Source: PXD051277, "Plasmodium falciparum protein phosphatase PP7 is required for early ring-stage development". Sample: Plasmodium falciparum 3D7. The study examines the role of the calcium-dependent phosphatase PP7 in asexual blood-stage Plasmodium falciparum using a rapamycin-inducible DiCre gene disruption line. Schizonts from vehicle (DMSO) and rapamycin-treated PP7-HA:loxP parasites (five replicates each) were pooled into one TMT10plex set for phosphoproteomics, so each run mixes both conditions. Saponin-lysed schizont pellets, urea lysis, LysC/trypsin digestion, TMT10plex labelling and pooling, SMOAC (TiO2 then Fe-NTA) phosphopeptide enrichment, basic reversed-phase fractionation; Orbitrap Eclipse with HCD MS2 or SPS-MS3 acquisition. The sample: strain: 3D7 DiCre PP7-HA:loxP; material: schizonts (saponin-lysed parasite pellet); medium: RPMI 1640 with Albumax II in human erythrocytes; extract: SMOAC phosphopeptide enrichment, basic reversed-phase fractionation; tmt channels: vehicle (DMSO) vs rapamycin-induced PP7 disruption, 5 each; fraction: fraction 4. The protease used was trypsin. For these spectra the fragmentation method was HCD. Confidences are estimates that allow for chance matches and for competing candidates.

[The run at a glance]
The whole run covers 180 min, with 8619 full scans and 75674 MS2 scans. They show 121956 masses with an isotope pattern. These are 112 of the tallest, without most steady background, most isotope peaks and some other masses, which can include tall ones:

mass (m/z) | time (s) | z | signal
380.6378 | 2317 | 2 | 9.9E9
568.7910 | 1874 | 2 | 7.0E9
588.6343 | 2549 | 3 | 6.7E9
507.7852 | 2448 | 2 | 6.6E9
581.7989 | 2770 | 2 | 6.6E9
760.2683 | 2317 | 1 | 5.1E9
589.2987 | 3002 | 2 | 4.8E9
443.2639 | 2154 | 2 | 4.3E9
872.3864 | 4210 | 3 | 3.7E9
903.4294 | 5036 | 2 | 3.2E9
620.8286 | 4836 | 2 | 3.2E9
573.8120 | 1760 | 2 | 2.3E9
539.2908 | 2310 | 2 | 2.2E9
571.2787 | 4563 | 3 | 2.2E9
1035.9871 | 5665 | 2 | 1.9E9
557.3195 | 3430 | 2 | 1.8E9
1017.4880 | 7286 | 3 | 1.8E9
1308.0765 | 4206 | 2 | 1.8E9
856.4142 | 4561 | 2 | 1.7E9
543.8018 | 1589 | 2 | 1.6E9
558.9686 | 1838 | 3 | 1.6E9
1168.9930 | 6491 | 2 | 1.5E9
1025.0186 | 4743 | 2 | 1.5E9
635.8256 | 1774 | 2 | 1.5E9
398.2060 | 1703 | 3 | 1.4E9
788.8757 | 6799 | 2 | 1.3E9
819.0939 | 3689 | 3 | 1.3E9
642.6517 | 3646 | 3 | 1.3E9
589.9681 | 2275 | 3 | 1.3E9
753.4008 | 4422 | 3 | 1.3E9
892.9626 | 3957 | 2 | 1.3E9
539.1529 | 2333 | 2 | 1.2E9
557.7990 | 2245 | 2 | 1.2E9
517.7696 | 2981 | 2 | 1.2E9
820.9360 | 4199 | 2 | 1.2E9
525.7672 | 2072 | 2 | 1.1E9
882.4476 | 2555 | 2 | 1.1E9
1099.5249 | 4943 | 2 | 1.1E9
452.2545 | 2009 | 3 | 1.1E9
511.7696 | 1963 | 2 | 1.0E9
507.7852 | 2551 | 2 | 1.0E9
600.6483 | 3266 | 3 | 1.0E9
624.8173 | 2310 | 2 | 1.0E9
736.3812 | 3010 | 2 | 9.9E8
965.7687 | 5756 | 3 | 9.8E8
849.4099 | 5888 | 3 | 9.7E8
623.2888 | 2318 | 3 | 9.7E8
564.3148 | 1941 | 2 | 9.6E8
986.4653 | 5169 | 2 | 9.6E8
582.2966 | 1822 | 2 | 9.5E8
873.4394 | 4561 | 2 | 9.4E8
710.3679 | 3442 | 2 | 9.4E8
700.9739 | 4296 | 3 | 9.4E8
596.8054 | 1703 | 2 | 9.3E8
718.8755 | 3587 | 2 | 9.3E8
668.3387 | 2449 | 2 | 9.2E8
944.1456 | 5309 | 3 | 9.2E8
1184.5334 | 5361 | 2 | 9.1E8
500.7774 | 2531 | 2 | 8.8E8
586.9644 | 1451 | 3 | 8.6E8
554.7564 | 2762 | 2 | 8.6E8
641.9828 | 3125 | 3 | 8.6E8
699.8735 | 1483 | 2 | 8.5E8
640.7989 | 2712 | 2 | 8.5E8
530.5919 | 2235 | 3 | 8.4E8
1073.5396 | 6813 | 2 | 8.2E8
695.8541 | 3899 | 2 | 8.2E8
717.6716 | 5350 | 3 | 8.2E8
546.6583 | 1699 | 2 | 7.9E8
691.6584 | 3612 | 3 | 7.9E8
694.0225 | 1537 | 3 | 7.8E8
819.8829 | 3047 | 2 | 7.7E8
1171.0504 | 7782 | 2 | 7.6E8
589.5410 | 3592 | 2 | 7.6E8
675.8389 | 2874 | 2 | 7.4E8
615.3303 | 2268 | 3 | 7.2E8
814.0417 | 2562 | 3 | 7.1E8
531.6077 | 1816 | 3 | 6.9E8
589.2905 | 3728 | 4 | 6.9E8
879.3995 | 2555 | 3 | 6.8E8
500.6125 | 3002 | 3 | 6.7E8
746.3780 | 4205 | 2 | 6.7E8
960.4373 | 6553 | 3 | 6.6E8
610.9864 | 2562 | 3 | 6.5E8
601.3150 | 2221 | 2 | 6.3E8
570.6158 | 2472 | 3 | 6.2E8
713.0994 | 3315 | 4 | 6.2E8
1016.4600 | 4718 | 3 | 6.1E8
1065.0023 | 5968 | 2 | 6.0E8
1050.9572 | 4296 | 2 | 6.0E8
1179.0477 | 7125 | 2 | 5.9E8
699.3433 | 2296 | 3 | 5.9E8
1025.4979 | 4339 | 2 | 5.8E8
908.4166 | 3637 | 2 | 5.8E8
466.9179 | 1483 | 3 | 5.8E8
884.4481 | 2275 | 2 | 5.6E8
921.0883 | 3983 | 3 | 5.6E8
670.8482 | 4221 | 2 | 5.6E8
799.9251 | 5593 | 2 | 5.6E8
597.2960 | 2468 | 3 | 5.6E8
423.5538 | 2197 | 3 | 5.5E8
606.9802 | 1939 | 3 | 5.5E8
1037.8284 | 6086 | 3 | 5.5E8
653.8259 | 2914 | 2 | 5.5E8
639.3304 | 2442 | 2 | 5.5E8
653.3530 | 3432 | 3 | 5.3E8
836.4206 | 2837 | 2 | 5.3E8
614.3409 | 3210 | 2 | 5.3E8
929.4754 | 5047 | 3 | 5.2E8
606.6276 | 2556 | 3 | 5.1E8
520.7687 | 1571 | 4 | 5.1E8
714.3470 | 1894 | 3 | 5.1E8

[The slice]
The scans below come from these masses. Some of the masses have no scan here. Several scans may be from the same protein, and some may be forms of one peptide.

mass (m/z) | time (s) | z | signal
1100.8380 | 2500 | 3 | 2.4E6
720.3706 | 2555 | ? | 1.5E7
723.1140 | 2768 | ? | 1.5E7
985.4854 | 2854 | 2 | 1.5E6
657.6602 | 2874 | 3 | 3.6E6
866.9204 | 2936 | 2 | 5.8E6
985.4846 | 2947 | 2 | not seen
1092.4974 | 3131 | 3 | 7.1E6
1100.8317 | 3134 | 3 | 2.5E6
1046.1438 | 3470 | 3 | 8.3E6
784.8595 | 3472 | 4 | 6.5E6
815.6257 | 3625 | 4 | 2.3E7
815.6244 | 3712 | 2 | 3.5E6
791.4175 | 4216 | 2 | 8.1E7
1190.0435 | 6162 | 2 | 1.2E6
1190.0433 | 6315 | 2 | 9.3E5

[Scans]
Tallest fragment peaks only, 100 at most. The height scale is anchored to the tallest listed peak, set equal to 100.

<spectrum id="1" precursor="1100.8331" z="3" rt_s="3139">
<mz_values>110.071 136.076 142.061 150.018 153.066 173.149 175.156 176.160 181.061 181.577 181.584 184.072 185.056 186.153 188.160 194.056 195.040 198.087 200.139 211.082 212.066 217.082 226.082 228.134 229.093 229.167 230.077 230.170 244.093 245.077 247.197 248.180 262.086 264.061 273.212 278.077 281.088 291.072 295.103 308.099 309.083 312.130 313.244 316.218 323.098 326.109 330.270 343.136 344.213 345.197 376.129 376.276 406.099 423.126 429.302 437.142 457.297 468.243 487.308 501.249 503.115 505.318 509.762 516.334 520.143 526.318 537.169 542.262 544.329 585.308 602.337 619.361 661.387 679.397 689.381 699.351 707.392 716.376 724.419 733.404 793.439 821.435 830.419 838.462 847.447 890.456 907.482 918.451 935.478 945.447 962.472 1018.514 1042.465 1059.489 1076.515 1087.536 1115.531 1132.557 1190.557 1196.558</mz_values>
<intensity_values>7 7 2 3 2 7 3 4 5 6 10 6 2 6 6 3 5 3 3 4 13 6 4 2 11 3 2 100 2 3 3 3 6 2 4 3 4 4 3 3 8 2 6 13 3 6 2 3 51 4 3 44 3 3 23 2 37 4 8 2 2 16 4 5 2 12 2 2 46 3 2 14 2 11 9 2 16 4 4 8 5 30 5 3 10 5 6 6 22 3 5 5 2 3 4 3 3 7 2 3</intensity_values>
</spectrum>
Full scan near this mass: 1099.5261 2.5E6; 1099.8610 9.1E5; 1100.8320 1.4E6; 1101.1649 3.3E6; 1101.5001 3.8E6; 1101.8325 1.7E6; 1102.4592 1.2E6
Potential peptides:
* [TMT6plex]-NISYNNM[Oxidation]NLTDENNNNNNDNNNEK[TMT6plex] (0.99)
Protein: Uncharacterized protein (PF3D7_0307700, O97255)
Annotated peaks: 136.076 is Y immonium, 200.139 is int NL-CO, 217.082 is int TD, 226.082 is int EN-H2O, 228.134 is int NL, 229.093 is int NN, 230.077 is int ND, 230.170 is cleaved tag, 244.093 is int EN, 245.077 is int DE, 262.086 is int NM[Oxidation], 316.218 is a_1, 343.136 is int NNN, 344.213 is b_1, 376.129 is int NNM[Oxidation], 376.276 is y_1, 429.302 is a_2, 457.297 is b_2, 487.308 is y_2-H2O, 505.318 is y_2, 516.334 is a_3, 526.318 is b_3-H2O, 544.329 is b_3, 602.337 is y_3-NH3, 619.361 is y_3, 679.397 is a_4, 689.381 is b_4-H2O, 707.392 is b_4, 716.376 is y_4-NH3, 733.404 is y_4, 793.439 is a_5, 821.435 is b_5, 830.419 is y_5-NH3, 847.447 is y_5, 907.482 is a_6, 918.451 is b_6-NH3, 935.478 is b_6, 945.447 is y_6-NH3, 962.472 is y_6, 1018.514 is b_7-CH4SO, 1059.489 is y_7-NH3, 1076.515 is y_7, 1132.557 is b_8-CH4SO, 1190.557 is y_8, 1196.558 is b_8

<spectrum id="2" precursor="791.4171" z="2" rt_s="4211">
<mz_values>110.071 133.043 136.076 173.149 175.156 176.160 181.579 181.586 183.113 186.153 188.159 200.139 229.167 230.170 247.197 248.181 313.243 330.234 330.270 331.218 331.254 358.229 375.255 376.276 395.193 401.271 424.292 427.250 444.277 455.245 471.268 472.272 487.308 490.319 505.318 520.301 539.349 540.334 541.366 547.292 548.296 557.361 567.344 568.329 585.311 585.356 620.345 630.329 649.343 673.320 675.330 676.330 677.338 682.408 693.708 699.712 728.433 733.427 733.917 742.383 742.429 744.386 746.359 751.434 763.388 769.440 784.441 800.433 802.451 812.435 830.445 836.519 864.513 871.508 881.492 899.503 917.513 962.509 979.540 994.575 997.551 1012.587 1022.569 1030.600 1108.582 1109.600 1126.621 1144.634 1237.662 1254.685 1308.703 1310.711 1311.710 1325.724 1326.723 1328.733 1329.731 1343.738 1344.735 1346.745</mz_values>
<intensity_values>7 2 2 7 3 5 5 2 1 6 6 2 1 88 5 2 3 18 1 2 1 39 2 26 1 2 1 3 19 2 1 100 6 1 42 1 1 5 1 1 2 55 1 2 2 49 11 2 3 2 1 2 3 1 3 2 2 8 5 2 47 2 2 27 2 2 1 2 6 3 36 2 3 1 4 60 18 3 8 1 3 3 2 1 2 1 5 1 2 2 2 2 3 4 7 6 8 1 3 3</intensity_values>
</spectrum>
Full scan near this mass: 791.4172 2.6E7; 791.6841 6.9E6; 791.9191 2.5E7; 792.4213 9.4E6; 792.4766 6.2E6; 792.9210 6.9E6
Potential peptides:
* [TMT6plex]-QNIPS[Phospho]IDEK[TMT6plex] (0.99)
Protein: Uncharacterized protein (PF3D7_0307700, O97255)
Annotated peaks: 230.170 is cleaved tag, 330.234 is a_1, 358.229 is b_1, 376.276 is y_1, 444.277 is a_2, 455.245 is b_2-NH3, 472.272 is b_2, 487.308 is y_2-H2O, 505.318 is y_2, 557.361 is a_3, 567.344 is b_3-H2O, 568.329 is b_3-NH3, 585.356 is b_3, 620.345 is y_3, 682.408 is b_4, 733.427 is y_4, 742.429 is precursor-H3PO4²⁺, 751.434 is b_5-H3PO4, 802.451 is y_5-H3PO4, 864.513 is b_6-H3PO4, 899.503 is y_6-H3PO4, 979.540 is b_7-H3PO4, 1012.587 is y_7-H3PO4, 1108.582 is b_8-H3PO4, 1126.621 is y_8-H3PO4

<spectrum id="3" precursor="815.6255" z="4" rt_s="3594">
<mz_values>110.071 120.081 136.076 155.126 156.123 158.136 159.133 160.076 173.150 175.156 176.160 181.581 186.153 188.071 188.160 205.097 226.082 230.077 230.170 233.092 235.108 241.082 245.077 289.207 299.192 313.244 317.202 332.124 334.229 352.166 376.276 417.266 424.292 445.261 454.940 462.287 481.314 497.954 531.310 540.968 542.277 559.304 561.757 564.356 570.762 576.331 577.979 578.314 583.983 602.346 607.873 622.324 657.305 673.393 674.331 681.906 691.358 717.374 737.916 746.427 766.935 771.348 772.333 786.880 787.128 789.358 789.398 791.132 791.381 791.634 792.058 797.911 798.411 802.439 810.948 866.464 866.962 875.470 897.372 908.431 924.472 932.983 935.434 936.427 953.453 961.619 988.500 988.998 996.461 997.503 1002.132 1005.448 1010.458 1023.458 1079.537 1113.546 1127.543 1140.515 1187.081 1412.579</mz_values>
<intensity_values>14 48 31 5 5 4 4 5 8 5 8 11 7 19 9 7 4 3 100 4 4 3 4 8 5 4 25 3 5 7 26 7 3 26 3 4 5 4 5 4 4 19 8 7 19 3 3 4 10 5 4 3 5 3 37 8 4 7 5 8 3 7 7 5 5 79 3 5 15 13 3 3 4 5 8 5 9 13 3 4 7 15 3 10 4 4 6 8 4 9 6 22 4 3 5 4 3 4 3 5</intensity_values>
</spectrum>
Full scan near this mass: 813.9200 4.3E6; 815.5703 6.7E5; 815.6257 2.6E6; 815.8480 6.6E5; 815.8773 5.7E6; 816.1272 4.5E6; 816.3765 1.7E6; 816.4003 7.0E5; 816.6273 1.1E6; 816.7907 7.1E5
Potential peptides:
* [TMT6plex]-SQNDDFS[Phospho]YEDEEEMNRNNK[TMT6plex]K[TMT6plex] (0.98)
Protein: Uncharacterized protein (PF3D7_0307700, O97255)
Annotated peaks: 120.081 is F immonium, 136.076 is Y immonium, 230.077 is int ND, 230.170 is cleaved tag, 245.077 is int ED, 289.207 is a_1, 317.202 is b_1, 376.276 is y_1, 417.266 is a_2, 424.292 is y_3²⁺, 445.261 is b_2, 454.940 is y_7³⁺, 481.314 is y_4²⁺, 497.954 is y_8³⁺, 531.310 is a_3, 540.968 is y_9³⁺, 542.277 is b_3-NH3, 559.304 is b_3, 583.983 is y_10³⁺, 607.873 is y_6-NH3²⁺, 622.324 is y_11³⁺, 657.305 is b_4-NH3, 673.393 is y_7-NH3²⁺, 674.331 is b_4, 681.906 is y_7²⁺, 737.916 is y_8-NH3²⁺, 746.427 is y_8²⁺, 771.348 is b_5-H2O, 772.333 is b_5-NH3, 789.358 is b_5, 791.132 is precursor-H3PO4⁴⁺, 791.381 is precursor-H3PO4⁴⁺ isotope, 791.634 is precursor-H3PO4⁴⁺ 2nd isotope, 802.439 is y_9-NH3²⁺, 810.948 is y_9²⁺, 866.464 is y_10-H2O²⁺, 866.962 is y_10-NH3²⁺, 875.470 is y_10²⁺, 908.431 is a_6, 924.472 is y_11-NH3²⁺, 932.983 is y_11²⁺, 936.427 is b_6, 961.619 is y_4, 988.500 is y_12-H2O²⁺, 988.998 is y_12-NH3²⁺, 997.503 is y_12²⁺, 1005.448 is b_7-H3PO4, 1113.546 is y_14-H3PO4²⁺, 1187.081 is y_15-H3PO4²⁺, 1412.579 is b_10-H3PO4

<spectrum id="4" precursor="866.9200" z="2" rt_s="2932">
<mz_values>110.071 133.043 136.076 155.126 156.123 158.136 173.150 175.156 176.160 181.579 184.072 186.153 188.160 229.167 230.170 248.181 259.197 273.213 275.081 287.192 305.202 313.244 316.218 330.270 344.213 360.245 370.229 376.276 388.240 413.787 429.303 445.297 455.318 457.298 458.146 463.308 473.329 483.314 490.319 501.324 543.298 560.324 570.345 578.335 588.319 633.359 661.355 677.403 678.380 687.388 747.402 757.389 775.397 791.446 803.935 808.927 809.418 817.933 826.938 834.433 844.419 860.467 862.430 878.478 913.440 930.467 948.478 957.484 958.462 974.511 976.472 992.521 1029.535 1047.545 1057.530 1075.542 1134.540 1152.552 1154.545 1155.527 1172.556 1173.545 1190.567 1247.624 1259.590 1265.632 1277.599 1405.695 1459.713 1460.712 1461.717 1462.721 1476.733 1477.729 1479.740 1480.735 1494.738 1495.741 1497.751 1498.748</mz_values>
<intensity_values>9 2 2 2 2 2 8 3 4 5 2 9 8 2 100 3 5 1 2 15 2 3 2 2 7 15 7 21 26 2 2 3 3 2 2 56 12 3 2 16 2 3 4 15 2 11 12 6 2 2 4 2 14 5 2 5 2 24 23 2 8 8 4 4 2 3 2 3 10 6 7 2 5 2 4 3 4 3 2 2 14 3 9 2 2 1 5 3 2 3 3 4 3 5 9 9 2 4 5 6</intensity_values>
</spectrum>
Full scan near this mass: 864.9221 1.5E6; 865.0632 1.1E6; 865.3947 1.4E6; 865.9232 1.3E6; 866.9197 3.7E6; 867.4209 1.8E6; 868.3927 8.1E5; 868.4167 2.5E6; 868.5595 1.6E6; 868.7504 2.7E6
Potential peptides:
* [TMT6plex]-GTLC[Carbamidomethyl]NS[Phospho]NVDSK[TMT6plex] (0.99)
Protein: nicotinate phosphoribosyltransferase (PF3D7_0629100, C6KTC6)
Annotated peaks: 133.043 is C(cam) immonium, 230.170 is cleaved tag, 259.197 is a_1, 275.081 is int C[Carbamidomethyl]N, 287.192 is b_1, 360.245 is a_2, 370.229 is b_2-H2O, 376.276 is y_1, 388.240 is b_2, 445.297 is y_2-H2O, 463.308 is y_2, 473.329 is a_3, 483.314 is b_3-H2O, 501.324 is b_3, 560.324 is y_3-H2O, 578.335 is y_3, 633.359 is a_4, 661.355 is b_4, 677.403 is y_4, 747.402 is a_5, 757.389 is b_5-H2O, 775.397 is b_5, 791.446 is y_5, 817.933 is precursor-H3PO4²⁺, 844.419 is b_6-H3PO4, 860.467 is y_6-H3PO4, 974.511 is y_7-H3PO4, 1057.530 is b_8-H3PO4, 1134.540 is y_8-H3PO4, 1172.556 is b_9-H3PO4, 1247.624 is y_9-H3PO4, 1259.590 is b_10-H3PO4

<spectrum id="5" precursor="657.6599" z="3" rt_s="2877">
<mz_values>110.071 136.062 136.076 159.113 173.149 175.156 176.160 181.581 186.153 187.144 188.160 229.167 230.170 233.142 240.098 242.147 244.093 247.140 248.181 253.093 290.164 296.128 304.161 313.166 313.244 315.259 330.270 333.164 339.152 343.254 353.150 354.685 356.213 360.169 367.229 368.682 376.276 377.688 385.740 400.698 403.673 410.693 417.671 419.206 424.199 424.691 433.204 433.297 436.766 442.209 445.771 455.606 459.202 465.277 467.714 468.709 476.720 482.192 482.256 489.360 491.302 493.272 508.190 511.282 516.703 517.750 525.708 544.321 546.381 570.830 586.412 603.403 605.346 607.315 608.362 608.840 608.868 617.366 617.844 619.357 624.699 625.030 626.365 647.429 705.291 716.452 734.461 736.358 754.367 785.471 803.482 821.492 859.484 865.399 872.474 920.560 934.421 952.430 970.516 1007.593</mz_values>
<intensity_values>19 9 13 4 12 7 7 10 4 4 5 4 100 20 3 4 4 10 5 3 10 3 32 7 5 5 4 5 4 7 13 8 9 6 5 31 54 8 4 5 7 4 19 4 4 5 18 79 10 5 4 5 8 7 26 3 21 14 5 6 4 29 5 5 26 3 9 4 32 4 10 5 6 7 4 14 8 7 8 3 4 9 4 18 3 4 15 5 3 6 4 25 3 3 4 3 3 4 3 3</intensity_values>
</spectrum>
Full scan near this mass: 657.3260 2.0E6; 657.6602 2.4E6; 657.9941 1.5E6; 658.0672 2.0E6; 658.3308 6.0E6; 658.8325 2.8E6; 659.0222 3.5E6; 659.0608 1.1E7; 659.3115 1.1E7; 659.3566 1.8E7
Potential peptides:
* [TMT6plex]-GS[Phospho]HNEESVSSTLGK[TMT6plex] as its M+1 isotope (0.99)
Protein: nicotinate phosphoribosyltransferase (PF3D7_0629100, C6KTC6)
Annotated peaks: 110.071 is H immonium, 230.170 is cleaved tag, 244.093 is int NE, 247.140 is b_3-H3PO4²⁺, 296.128 is b_3²⁺, 304.161 is b_4-H3PO4²⁺, 353.150 is b_4²⁺, 356.213 is b_2-H3PO4, 368.682 is b_5-H3PO4²⁺, 376.276 is y_1, 417.671 is b_5²⁺, 433.204 is b_6-H3PO4²⁺, 433.297 is y_2, 476.720 is b_7-H3PO4²⁺, 482.192 is b_6²⁺, 493.272 is b_3-H3PO4, 516.703 is b_7-H2O²⁺, 525.708 is b_7²⁺, 546.381 is y_3, 607.315 is b_4-H3PO4, 647.429 is y_4, 705.291 is b_4, 716.452 is y_5-H2O, 734.461 is y_5, 736.358 is b_5-H3PO4, 803.482 is y_6-H2O, 821.492 is y_6, 865.399 is b_6-H3PO4, 920.560 is y_7, 952.430 is b_7-H3PO4, 1007.593 is y_8

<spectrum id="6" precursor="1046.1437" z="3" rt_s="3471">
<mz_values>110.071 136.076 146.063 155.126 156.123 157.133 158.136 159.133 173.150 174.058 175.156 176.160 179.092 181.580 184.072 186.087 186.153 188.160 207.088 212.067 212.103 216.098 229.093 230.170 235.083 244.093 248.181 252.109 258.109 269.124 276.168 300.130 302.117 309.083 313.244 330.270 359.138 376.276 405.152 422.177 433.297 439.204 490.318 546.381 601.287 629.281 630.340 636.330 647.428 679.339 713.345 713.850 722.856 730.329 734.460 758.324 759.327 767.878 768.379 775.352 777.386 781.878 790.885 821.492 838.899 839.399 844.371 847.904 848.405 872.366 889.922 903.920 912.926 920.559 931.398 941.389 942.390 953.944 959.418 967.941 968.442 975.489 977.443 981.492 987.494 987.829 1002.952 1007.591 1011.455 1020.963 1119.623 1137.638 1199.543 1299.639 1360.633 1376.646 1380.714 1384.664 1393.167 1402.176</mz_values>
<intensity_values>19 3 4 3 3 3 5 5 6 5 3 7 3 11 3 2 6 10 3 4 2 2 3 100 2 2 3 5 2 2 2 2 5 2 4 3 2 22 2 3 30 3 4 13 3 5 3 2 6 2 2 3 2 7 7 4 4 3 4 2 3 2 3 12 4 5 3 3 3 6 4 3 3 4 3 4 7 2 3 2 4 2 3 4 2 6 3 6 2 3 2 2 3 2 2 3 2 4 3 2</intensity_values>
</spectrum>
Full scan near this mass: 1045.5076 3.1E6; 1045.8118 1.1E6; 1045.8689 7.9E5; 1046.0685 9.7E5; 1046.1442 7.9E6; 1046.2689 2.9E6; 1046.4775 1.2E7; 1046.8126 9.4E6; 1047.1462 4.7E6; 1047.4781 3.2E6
Potential peptides:
* [Acetyl]-MQGNRENS[Phospho]K[TMT6plex]GS[Phospho]HNEESVSSTLGK[TMT6plex] (0.95)
Protein: nicotinate phosphoribosyltransferase (PF3D7_0629100, C6KTC6)
Annotated peaks: 110.071 is H immonium, 146.063 is a_1, 174.058 is b_1, 230.170 is cleaved tag, 300.130 is int QGN, 302.117 is b_2, 359.138 is b_3, 376.276 is y_1, 433.297 is y_2, 546.381 is y_3, 601.287 is a_5, 629.281 is b_5, 647.428 is y_4, 730.329 is a_6, 734.460 is y_5, 758.324 is b_6, 821.492 is y_6, 844.371 is a_7, 872.366 is b_7, 920.559 is y_7, 941.389 is b_8-H3PO4, 1007.591 is y_8

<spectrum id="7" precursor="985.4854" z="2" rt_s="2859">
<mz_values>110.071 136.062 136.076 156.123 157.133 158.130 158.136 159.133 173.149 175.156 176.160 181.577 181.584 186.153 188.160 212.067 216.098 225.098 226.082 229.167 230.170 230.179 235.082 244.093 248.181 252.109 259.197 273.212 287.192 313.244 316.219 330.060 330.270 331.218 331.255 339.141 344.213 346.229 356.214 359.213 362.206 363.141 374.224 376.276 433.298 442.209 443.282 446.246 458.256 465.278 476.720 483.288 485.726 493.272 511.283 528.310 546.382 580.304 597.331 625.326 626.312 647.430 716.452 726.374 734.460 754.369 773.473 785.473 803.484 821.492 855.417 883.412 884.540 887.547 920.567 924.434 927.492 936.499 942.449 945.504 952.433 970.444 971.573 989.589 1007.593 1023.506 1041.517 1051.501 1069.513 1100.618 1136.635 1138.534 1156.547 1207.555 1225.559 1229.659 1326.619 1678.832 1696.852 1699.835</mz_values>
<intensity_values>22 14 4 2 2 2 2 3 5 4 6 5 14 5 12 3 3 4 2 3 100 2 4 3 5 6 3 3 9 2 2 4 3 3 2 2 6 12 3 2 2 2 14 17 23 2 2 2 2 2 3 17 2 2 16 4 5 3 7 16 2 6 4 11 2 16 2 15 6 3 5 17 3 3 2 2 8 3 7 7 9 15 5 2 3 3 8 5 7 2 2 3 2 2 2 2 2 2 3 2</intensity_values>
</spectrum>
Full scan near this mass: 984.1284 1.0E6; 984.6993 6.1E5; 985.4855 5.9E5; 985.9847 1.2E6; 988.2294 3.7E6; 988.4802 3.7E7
Relative to scan 6, this peptide measures about 1166.45 Da lighter. Recurring here: scan 6's y_1, y_2, y_3 and y_4.
Potential peptides:
* [TMT6plex]-GSHNEESVSS[Phospho]TLGK[TMT6plex] (0.65)
* [TMT6plex]-GSHNEESVS[Phospho]STLGK[TMT6plex] (0.25)
* [TMT6plex]-GSHNEES[Phospho]VSSTLGK[TMT6plex] (0.10)
Protein: nicotinate phosphoribosyltransferase (PF3D7_0629100, C6KTC6)
Annotated peaks for the leading candidate: 110.071 is H immonium, 216.098 is int NE-CO, 225.098 is int SH, 226.082 is int NE-H2O, 230.170 is cleaved tag, 244.093 is int NE, 252.109 is int HN, 259.197 is a_1, 287.192 is b_1, 339.141 is int SHN, 346.229 is a_2, 356.214 is b_2-H2O, 374.224 is b_2, 376.276 is y_1, 433.298 is y_2, 476.720 is b_7-H2O²⁺, 483.288 is a_3, 485.726 is b_7²⁺, 493.272 is b_3-H2O, 511.283 is b_3, 546.382 is y_3, 597.331 is a_4, 625.326 is b_4, 647.430 is y_4, 716.452 is y_5-H3PO4, 726.374 is a_5, 754.369 is b_5, 803.484 is y_6-H3PO4, 855.417 is a_6, 883.412 is b_6, 936.499 is precursor-H3PO4²⁺, 942.449 is a_7, 952.433 is b_7-H2O, 970.444 is b_7, 989.589 is y_8-H3PO4, 1041.517 is a_8, 1051.501 is b_8-H2O, 1069.513 is b_8, 1138.534 is b_9-H2O, 1156.547 is b_9, 1225.559 is b_10-H3PO4, 1326.619 is b_11-H3PO4

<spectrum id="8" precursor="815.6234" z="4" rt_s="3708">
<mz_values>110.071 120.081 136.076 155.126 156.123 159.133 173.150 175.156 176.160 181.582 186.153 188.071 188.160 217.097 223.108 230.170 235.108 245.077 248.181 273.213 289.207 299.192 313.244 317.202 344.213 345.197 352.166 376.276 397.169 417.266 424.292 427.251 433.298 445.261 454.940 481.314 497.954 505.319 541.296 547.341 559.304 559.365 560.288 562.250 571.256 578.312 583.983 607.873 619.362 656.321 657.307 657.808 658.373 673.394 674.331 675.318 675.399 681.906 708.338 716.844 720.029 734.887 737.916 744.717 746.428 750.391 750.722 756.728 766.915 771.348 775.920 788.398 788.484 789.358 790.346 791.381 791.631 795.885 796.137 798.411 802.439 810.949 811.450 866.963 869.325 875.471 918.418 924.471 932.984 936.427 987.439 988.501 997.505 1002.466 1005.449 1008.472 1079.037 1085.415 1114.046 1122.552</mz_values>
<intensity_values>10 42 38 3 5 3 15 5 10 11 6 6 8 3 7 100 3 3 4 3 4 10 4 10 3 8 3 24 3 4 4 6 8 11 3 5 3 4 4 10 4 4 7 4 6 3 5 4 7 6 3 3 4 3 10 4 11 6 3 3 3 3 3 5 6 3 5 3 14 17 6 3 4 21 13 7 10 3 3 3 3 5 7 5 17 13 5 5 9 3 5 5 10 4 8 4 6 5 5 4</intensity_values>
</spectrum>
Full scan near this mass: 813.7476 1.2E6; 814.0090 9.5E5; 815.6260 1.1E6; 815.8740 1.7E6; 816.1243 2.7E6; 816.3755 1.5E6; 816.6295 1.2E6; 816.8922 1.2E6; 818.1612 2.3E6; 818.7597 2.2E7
Same precursor as scan 3, but 2 min later. Shared peaks include scan 3's y_7³⁺, y_8²⁺, y_8³⁺, y_9²⁺, y_10²⁺, y_10³⁺, y_11²⁺ and y_12²⁺.
Potential peptides:
* [TMT6plex]-SQNDDFS[Phospho]YEDEEEMNRNNK[TMT6plex]K[TMT6plex] (0.80)
* [TMT6plex]-S[Phospho]QNDDFSYEDEEEMNRNNK[TMT6plex]K[TMT6plex] (0.15)
Protein: Uncharacterized protein (PF3D7_0307700, O97255)
Annotated peaks for the leading candidate: 120.081 is F immonium, 136.076 is Y immonium, 230.170 is cleaved tag, 245.077 is int ED, 289.207 is a_1, 317.202 is b_1, 376.276 is y_1, 417.266 is a_2, 424.292 is y_3²⁺, 427.251 is b_2-H2O, 445.261 is b_2, 454.940 is y_7³⁺, 481.314 is y_4²⁺, 497.954 is y_8³⁺, 541.296 is b_3-H2O, 559.304 is b_3, 559.365 is y_5²⁺, 583.983 is y_10³⁺, 607.873 is y_6-NH3²⁺, 656.321 is b_4-H2O, 657.307 is b_4-NH3, 673.394 is y_7-NH3²⁺, 674.331 is b_4, 681.906 is y_7²⁺, 737.916 is y_8-NH3²⁺, 746.428 is y_8²⁺, 771.348 is b_5-H2O, 789.358 is b_5, 802.439 is y_9-NH3²⁺, 810.949 is y_9²⁺, 811.450 is y_9²⁺ isotope, 866.963 is y_10-NH3²⁺, 875.471 is y_10²⁺, 918.418 is b_6-H2O, 924.471 is y_11-NH3²⁺, 932.984 is y_11²⁺, 936.427 is b_6, 988.501 is y_12-H2O²⁺, 997.505 is y_12²⁺, 1005.449 is b_7-H3PO4, 1079.037 is y_13²⁺, 1085.415 is b_7-H2O

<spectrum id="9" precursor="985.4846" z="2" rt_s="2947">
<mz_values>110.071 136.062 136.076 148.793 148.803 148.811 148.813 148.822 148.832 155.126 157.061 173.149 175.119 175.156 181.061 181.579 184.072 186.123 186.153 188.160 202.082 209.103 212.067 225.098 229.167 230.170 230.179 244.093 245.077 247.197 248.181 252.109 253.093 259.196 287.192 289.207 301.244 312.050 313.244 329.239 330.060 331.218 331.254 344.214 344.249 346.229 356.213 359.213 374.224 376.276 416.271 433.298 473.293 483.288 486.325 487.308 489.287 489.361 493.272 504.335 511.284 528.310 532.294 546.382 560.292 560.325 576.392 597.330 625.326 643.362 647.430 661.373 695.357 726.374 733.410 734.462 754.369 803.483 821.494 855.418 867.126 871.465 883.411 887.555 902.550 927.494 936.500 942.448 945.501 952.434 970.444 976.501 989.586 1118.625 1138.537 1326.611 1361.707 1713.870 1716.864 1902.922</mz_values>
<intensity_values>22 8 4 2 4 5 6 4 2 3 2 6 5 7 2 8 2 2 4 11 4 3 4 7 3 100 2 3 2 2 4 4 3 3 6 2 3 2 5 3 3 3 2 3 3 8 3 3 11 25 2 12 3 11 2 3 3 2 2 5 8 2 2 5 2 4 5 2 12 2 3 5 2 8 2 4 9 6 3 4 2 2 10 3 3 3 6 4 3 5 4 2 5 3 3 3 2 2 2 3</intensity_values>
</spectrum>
Relative to scan 6, the neutral mass is about 1166.45 Da lighter. Shared peaks include scan 6's y_1, y_2, y_3, y_4 and y_5.
Potential peptides:
* [TMT6plex]-GSHNEESVS[Phospho]STLGK[TMT6plex] (0.85)
* [TMT6plex]-GSHNEES[Phospho]VSSTLGK[TMT6plex] (0.10)
Protein: nicotinate phosphoribosyltransferase (PF3D7_0629100, C6KTC6)
Annotated peaks for the leading candidate: 110.071 is H immonium, 230.170 is cleaved tag, 259.196 is a_1, 287.192 is b_1, 346.229 is a_2, 356.213 is b_2-H2O, 374.224 is b_2, 376.276 is y_1, 416.271 is y_2-NH3, 433.298 is y_2, 483.288 is a_3, 493.272 is b_3-H2O, 511.284 is b_3, 546.382 is y_3, 597.330 is a_4, 625.326 is b_4, 647.430 is y_4, 726.374 is a_5, 734.462 is y_5, 754.369 is b_5, 803.483 is y_6-H3PO4, 855.418 is a_6, 883.411 is b_6, 902.550 is y_7-H3PO4, 936.500 is precursor-H3PO4²⁺, 942.448 is a_7, 952.434 is b_7-H2O, 970.444 is b_7, 989.586 is y_8-H3PO4, 1118.625 is y_9-H3PO4, 1138.537 is b_9-H3PO4, 1326.611 is b_11-H3PO4, 1361.707 is y_11-H3PO4

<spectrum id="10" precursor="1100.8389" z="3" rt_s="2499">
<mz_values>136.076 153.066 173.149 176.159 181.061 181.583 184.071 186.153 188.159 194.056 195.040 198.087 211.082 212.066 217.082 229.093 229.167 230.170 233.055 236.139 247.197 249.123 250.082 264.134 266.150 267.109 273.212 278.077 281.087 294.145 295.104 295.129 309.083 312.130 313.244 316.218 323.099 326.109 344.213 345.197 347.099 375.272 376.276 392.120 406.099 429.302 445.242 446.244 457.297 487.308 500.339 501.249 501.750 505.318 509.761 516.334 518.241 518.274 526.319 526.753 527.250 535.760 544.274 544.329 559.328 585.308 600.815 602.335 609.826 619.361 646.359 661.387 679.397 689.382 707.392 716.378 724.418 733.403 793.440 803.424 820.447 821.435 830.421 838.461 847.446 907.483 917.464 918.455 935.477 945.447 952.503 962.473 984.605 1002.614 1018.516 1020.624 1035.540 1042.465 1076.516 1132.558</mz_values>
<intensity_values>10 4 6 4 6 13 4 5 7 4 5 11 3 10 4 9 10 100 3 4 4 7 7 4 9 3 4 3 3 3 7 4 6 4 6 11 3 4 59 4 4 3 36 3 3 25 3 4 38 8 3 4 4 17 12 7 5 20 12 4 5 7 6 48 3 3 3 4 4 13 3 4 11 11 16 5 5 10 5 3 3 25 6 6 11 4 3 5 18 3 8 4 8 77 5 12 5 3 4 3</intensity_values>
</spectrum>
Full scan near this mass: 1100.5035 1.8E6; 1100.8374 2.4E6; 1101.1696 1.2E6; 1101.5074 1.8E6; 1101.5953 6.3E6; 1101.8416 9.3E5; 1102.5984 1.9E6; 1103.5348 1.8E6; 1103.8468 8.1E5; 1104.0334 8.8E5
Same precursor as scan 1, but 11 min earlier. The peaks in common include that scan's b_6, y_1, y_2, y_3, y_4, y_5, y_6 and y_7.
Potential peptides:
* [TMT6plex]-NISYNNM[Oxidation]NLTDENNNNNNDNNNEK[TMT6plex] (0.90)
Protein: Uncharacterized protein (PF3D7_0307700, O97255)
Annotated peaks: 136.076 is Y immonium, 217.082 is int TD, 229.093 is int NN, 230.170 is cleaved tag, 316.218 is a_1, 344.213 is b_1, 376.276 is y_1, 429.302 is a_2, 457.297 is b_2, 487.308 is y_2-H2O, 505.318 is y_2, 516.334 is a_3, 526.319 is b_3-H2O, 544.329 is b_3, 602.335 is y_3-NH3, 619.361 is y_3, 679.397 is a_4, 689.382 is b_4-H2O, 707.392 is b_4, 716.378 is y_4-NH3, 733.403 is y_4, 793.440 is a_5, 803.424 is b_5-H2O, 821.435 is b_5, 830.421 is y_5-NH3, 847.446 is y_5, 907.483 is a_6, 917.464 is b_6-H2O, 918.455 is b_6-NH3, 935.477 is b_6, 945.447 is y_6-NH3, 962.473 is y_6, 1018.516 is b_7-CH4SO, 1076.516 is y_7, 1132.558 is b_8-CH4SO

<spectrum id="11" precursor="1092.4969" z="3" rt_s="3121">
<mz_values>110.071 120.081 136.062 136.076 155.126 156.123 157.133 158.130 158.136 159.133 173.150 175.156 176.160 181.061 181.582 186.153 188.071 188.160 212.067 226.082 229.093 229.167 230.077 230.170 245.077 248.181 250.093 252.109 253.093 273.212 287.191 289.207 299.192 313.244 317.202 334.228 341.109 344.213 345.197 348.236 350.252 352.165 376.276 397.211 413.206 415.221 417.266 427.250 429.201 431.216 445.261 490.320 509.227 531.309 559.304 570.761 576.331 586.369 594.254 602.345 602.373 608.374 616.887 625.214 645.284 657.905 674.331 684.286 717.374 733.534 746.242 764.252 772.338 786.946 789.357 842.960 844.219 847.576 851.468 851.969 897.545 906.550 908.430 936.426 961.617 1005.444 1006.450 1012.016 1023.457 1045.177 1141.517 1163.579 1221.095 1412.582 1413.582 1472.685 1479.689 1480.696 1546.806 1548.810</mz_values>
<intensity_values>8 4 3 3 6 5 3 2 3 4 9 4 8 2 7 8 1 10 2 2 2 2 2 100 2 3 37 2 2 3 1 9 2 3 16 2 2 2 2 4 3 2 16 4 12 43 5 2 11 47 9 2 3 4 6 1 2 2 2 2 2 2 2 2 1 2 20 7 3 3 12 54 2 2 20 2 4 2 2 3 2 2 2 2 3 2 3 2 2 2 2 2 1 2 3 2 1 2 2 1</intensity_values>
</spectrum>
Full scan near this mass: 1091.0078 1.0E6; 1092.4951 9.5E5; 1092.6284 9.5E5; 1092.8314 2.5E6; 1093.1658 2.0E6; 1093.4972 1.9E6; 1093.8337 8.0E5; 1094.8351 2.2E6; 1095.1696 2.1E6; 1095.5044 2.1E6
Relative to scan 3, the neutral mass is about 16.00 Da heavier. The peaks in common include scan 3's b_1, b_2, b_3, b_4, b_5, b_6, y_1 and y_4.
Potential peptides:
* [TMT6plex]-SQNDDFSY[Phospho]EDEEEM[Oxidation]NRNNK[TMT6plex]K[TMT6plex] (0.55)
* [TMT6plex]-SQNDDFS[Phospho]YEDEEEM[Oxidation]NRNNK[TMT6plex]K[TMT6plex] (0.45)
Protein: Uncharacterized protein (PF3D7_0307700, O97255)
Annotated peaks for the leading candidate: 120.081 is F immonium, 136.076 is Y immonium, 230.170 is cleaved tag, 289.207 is a_1, 317.202 is b_1, 376.276 is y_1, 417.266 is a_2, 427.250 is b_2-H2O, 445.261 is b_2, 531.309 is a_3, 559.304 is b_3, 674.331 is b_4, 733.534 is y_2, 772.338 is b_5-NH3, 789.357 is b_5, 847.576 is y_3, 908.430 is a_6, 936.426 is b_6, 961.617 is y_4, 1005.444 is b_7-H2O, 1023.457 is b_7

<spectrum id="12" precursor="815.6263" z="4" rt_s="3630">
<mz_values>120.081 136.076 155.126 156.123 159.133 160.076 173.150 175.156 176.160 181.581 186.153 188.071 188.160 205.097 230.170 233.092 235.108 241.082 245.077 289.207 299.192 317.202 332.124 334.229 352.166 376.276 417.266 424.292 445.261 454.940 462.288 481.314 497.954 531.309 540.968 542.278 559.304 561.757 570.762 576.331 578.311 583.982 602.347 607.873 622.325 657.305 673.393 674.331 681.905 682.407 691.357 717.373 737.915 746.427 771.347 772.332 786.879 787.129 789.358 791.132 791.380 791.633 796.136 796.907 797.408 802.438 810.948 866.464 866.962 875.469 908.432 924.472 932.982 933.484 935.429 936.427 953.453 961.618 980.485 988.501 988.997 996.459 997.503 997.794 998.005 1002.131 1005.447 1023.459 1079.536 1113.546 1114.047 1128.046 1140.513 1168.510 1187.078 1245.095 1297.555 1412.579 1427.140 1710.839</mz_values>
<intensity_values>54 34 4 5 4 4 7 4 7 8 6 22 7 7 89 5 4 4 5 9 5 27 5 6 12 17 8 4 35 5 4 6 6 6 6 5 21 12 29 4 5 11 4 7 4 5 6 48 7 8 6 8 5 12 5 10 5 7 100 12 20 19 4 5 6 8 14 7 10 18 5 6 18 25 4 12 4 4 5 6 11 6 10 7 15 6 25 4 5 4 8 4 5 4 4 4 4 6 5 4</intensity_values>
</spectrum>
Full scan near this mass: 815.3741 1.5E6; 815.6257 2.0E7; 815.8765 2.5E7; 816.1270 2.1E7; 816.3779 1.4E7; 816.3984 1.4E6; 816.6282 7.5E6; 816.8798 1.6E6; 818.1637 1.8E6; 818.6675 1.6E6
The same precursor as scan 3. Recurring here: scan 3's y_8³⁺, y_9²⁺, y_9³⁺, y_10²⁺, y_10³⁺, y_11²⁺, y_11³⁺ and y_12²⁺.
Potential peptides:
* [TMT6plex]-SQNDDFS[Phospho]YEDEEEMNRNNK[TMT6plex]K[TMT6plex] (0.99)
Protein: Uncharacterized protein (PF3D7_0307700, O97255)
Annotated peaks: 120.081 is F immonium, 136.076 is Y immonium, 230.170 is cleaved tag, 245.077 is int ED, 289.207 is a_1, 317.202 is b_1, 376.276 is y_1, 417.266 is a_2, 424.292 is y_3²⁺, 445.261 is b_2, 454.940 is y_7³⁺, 481.314 is y_4²⁺, 497.954 is y_8³⁺, 531.309 is a_3, 540.968 is y_9³⁺, 542.278 is b_3-NH3, 559.304 is b_3, 583.982 is y_10³⁺, 607.873 is y_6-NH3²⁺, 622.325 is y_11³⁺, 657.305 is b_4-NH3, 673.393 is y_7-NH3²⁺, 674.331 is b_4, 681.905 is y_7²⁺, 682.407 is y_7²⁺ isotope, 737.915 is y_8-NH3²⁺, 746.427 is y_8²⁺, 771.347 is b_5-H2O, 772.332 is b_5-NH3, 789.358 is b_5, 791.132 is precursor-H3PO4⁴⁺, 791.380 is precursor-H3PO4⁴⁺ isotope, 791.633 is precursor-H3PO4⁴⁺ 2nd isotope, 802.438 is y_9-NH3²⁺, 810.948 is y_9²⁺, 866.464 is y_10-H2O²⁺, 866.962 is y_10-NH3²⁺, 875.469 is y_10²⁺, 908.432 is a_6, 924.472 is y_11-NH3²⁺, 932.982 is y_11²⁺, 933.484 is y_11²⁺ isotope, 936.427 is b_6, 961.618 is y_4, 988.501 is y_12-H2O²⁺, 988.997 is y_12-NH3²⁺, 997.503 is y_12²⁺, 998.005 is y_12²⁺ isotope, 1005.447 is b_7-H3PO4, 1113.546 is y_14-H3PO4²⁺, 1114.047 is y_14-H3PO4²⁺ isotope, 1168.510 is b_8-H3PO4, 1187.078 is y_15-H3PO4²⁺, 1297.555 is b_9-H3PO4, 1412.579 is b_10-H3PO4

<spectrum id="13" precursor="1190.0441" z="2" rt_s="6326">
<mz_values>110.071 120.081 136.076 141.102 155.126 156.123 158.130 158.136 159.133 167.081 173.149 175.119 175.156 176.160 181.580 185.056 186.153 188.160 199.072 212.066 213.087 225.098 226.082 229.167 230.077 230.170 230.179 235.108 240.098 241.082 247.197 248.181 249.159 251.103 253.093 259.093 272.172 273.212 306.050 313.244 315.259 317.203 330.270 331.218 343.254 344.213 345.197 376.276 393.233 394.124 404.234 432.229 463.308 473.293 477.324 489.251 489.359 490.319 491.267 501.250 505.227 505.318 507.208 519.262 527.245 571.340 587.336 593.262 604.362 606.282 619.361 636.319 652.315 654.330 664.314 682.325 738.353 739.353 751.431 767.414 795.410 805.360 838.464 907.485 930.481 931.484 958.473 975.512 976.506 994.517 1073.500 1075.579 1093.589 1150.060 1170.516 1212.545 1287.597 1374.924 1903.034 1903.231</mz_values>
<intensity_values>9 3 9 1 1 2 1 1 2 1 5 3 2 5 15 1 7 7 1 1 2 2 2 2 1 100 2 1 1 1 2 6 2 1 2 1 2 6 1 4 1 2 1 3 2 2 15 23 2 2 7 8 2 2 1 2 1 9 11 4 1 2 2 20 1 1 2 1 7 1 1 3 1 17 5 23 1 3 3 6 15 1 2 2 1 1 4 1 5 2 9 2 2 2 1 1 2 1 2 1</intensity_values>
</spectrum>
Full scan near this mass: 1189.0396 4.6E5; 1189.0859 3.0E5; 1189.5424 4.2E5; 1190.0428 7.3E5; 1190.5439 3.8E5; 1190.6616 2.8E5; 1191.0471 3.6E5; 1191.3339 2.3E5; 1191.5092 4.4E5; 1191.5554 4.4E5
Potential peptides:
* [TMT6plex]-DSSYLYDDVSS[Phospho]SFNNK[TMT6plex] (0.65)
* [TMT6plex]-DSSYLYDDVS[Phospho]SSFNNK[TMT6plex] (0.30)
Protein: Uncharacterized protein (PF3D7_0307700, O97255)
Annotated peaks for the leading candidate: 120.081 is F immonium, 136.076 is Y immonium, 230.170 is cleaved tag, 317.203 is a_1, 345.197 is b_1, 376.276 is y_1, 394.124 is int YDD, 404.234 is a_2, 432.229 is b_2, 473.293 is y_2-NH3, 490.319 is y_2, 491.267 is a_3, 501.250 is b_3-H2O, 507.208 is int LYDD, 519.262 is b_3, 587.336 is y_3-NH3, 604.362 is y_3, 654.330 is a_4, 664.314 is b_4-H2O, 682.325 is b_4, 751.431 is y_4, 767.414 is a_5, 795.410 is b_5, 838.464 is y_5, 907.485 is y_6-H3PO4, 930.481 is a_6, 931.484 is a_6 isotope, 958.473 is b_6, 994.517 is y_7-H3PO4, 1073.500 is b_7, 1093.589 is y_8-H3PO4, 1170.516 is b_8-H2O, 1287.597 is b_9

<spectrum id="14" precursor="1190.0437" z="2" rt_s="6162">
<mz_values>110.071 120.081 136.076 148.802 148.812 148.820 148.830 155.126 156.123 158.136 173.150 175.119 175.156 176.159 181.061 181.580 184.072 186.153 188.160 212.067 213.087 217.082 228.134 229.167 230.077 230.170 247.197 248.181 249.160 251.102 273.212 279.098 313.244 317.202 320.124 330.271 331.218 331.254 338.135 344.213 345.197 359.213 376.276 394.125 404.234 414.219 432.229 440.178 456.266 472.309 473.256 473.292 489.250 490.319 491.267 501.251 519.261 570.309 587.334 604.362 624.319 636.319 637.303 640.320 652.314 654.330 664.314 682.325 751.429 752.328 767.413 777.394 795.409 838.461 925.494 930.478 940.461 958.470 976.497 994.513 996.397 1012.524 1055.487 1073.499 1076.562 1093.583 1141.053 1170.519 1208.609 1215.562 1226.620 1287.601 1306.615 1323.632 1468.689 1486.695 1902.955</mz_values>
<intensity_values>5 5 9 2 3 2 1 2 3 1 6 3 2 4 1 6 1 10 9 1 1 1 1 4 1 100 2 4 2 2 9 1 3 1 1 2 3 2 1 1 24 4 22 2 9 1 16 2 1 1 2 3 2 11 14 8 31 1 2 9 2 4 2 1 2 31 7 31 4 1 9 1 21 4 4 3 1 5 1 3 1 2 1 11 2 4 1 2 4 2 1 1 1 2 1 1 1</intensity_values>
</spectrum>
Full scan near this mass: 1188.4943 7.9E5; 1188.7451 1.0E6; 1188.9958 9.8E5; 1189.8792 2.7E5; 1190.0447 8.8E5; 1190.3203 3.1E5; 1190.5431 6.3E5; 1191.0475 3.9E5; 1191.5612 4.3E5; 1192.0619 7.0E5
Potential peptides:
* [TMT6plex]-DSSYLYDDVS[Phospho]SSFNNK[TMT6plex] (0.95)
Protein: Uncharacterized protein (PF3D7_0307700, O97255)
Annotated peaks: 120.081 is F immonium, 136.076 is Y immonium, 230.170 is cleaved tag, 251.102 is int SY, 279.098 is int YD, 317.202 is a_1, 320.124 is int SSY-H2O, 338.135 is int SSY, 345.197 is b_1, 376.276 is y_1, 394.125 is int YDD, 404.234 is a_2, 414.219 is b_2-H2O, 432.229 is b_2, 472.309 is y_2-H2O, 473.292 is y_2-NH3, 490.319 is y_2, 491.267 is a_3, 501.251 is b_3-H2O, 519.261 is b_3, 587.334 is y_3-NH3, 604.362 is y_3, 654.330 is a_4, 664.314 is b_4-H2O, 682.325 is b_4, 751.429 is y_4, 767.413 is a_5, 777.394 is b_5-H2O, 795.409 is b_5, 838.461 is y_5, 925.494 is y_6, 930.478 is a_6, 940.461 is b_6-H2O, 958.470 is b_6, 994.513 is y_7-H3PO4, 1055.487 is b_7-H2O, 1073.499 is b_7, 1093.583 is y_8-H3PO4, 1141.053 is precursor-H3PO4²⁺, 1170.519 is b_8-H2O, 1208.609 is y_9-H3PO4, 1287.601 is b_9, 1323.632 is y_10-H3PO4, 1486.695 is y_11-H3PO4

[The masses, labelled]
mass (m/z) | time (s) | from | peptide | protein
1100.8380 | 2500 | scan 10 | [TMT6plex]-NISYNNM[Oxidation]NLTDENNNNNNDNNNEK[TMT6plex] | Uncharacterized protein (O97255)
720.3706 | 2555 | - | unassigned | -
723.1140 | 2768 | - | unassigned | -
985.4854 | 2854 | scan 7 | [TMT6plex]-GSHNEESVSS[Phospho]TLGK[TMT6plex] (site uncertain) | nicotinate phosphoribosyltransferase (C6KTC6)
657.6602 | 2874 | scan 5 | [TMT6plex]-GS[Phospho]HNEESVSSTLGK[TMT6plex] as its M+1 isotope | nicotinate phosphoribosyltransferase (C6KTC6)
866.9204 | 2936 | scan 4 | [TMT6plex]-GTLC[Carbamidomethyl]NS[Phospho]NVDSK[TMT6plex] | nicotinate phosphoribosyltransferase (C6KTC6)
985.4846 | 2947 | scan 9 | [TMT6plex]-GSHNEESVS[Phospho]STLGK[TMT6plex] (site uncertain) | nicotinate phosphoribosyltransferase (C6KTC6)
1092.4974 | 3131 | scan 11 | [TMT6plex]-SQNDDFSY[Phospho]EDEEEM[Oxidation]NRNNK[TMT6plex]K[TMT6plex] (site uncertain) | Uncharacterized protein (O97255)
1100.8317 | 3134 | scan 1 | [TMT6plex]-NISYNNM[Oxidation]NLTDENNNNNNDNNNEK[TMT6plex] | Uncharacterized protein (O97255)
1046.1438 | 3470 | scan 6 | [Acetyl]-MQGNRENS[Phospho]K[TMT6plex]GS[Phospho]HNEESVSSTLGK[TMT6plex] | nicotinate phosphoribosyltransferase (C6KTC6)
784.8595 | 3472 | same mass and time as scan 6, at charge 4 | [Acetyl]-MQGNRENS[Phospho]K[TMT6plex]GS[Phospho]HNEESVSSTLGK[TMT6plex] | nicotinate phosphoribosyltransferase (C6KTC6)
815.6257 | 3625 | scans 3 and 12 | [TMT6plex]-SQNDDFS[Phospho]YEDEEEMNRNNK[TMT6plex]K[TMT6plex] | Uncharacterized protein (O97255)
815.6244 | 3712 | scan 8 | [TMT6plex]-SQNDDFS[Phospho]YEDEEEMNRNNK[TMT6plex]K[TMT6plex] (site uncertain) | Uncharacterized protein (O97255)
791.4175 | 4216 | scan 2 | [TMT6plex]-QNIPS[Phospho]IDEK[TMT6plex] | Uncharacterized protein (O97255)
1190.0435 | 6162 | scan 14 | [TMT6plex]-DSSYLYDDVS[Phospho]SSFNNK[TMT6plex] | Uncharacterized protein (O97255)
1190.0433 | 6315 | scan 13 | [TMT6plex]-DSSYLYDDVSS[Phospho]SFNNK[TMT6plex] (site uncertain) | Uncharacterized protein (O97255)

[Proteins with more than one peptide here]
- Scans 1, 2, 3, 8, 10, 11, 12, 13 and 14: 4 peptides of Uncharacterized protein (PF3D7_0307700, O97255). These scans cover residues 985-1000, 1086-1109, 1155-1163 and 1624-1643 of its 1826 residues.
- Scans 4, 5, 6, 7 and 9: 3 peptides of nicotinate phosphoribosyltransferase (PF3D7_0629100, C6KTC6). These scans cover residues 1-23 and 100-110 of its 665 residues.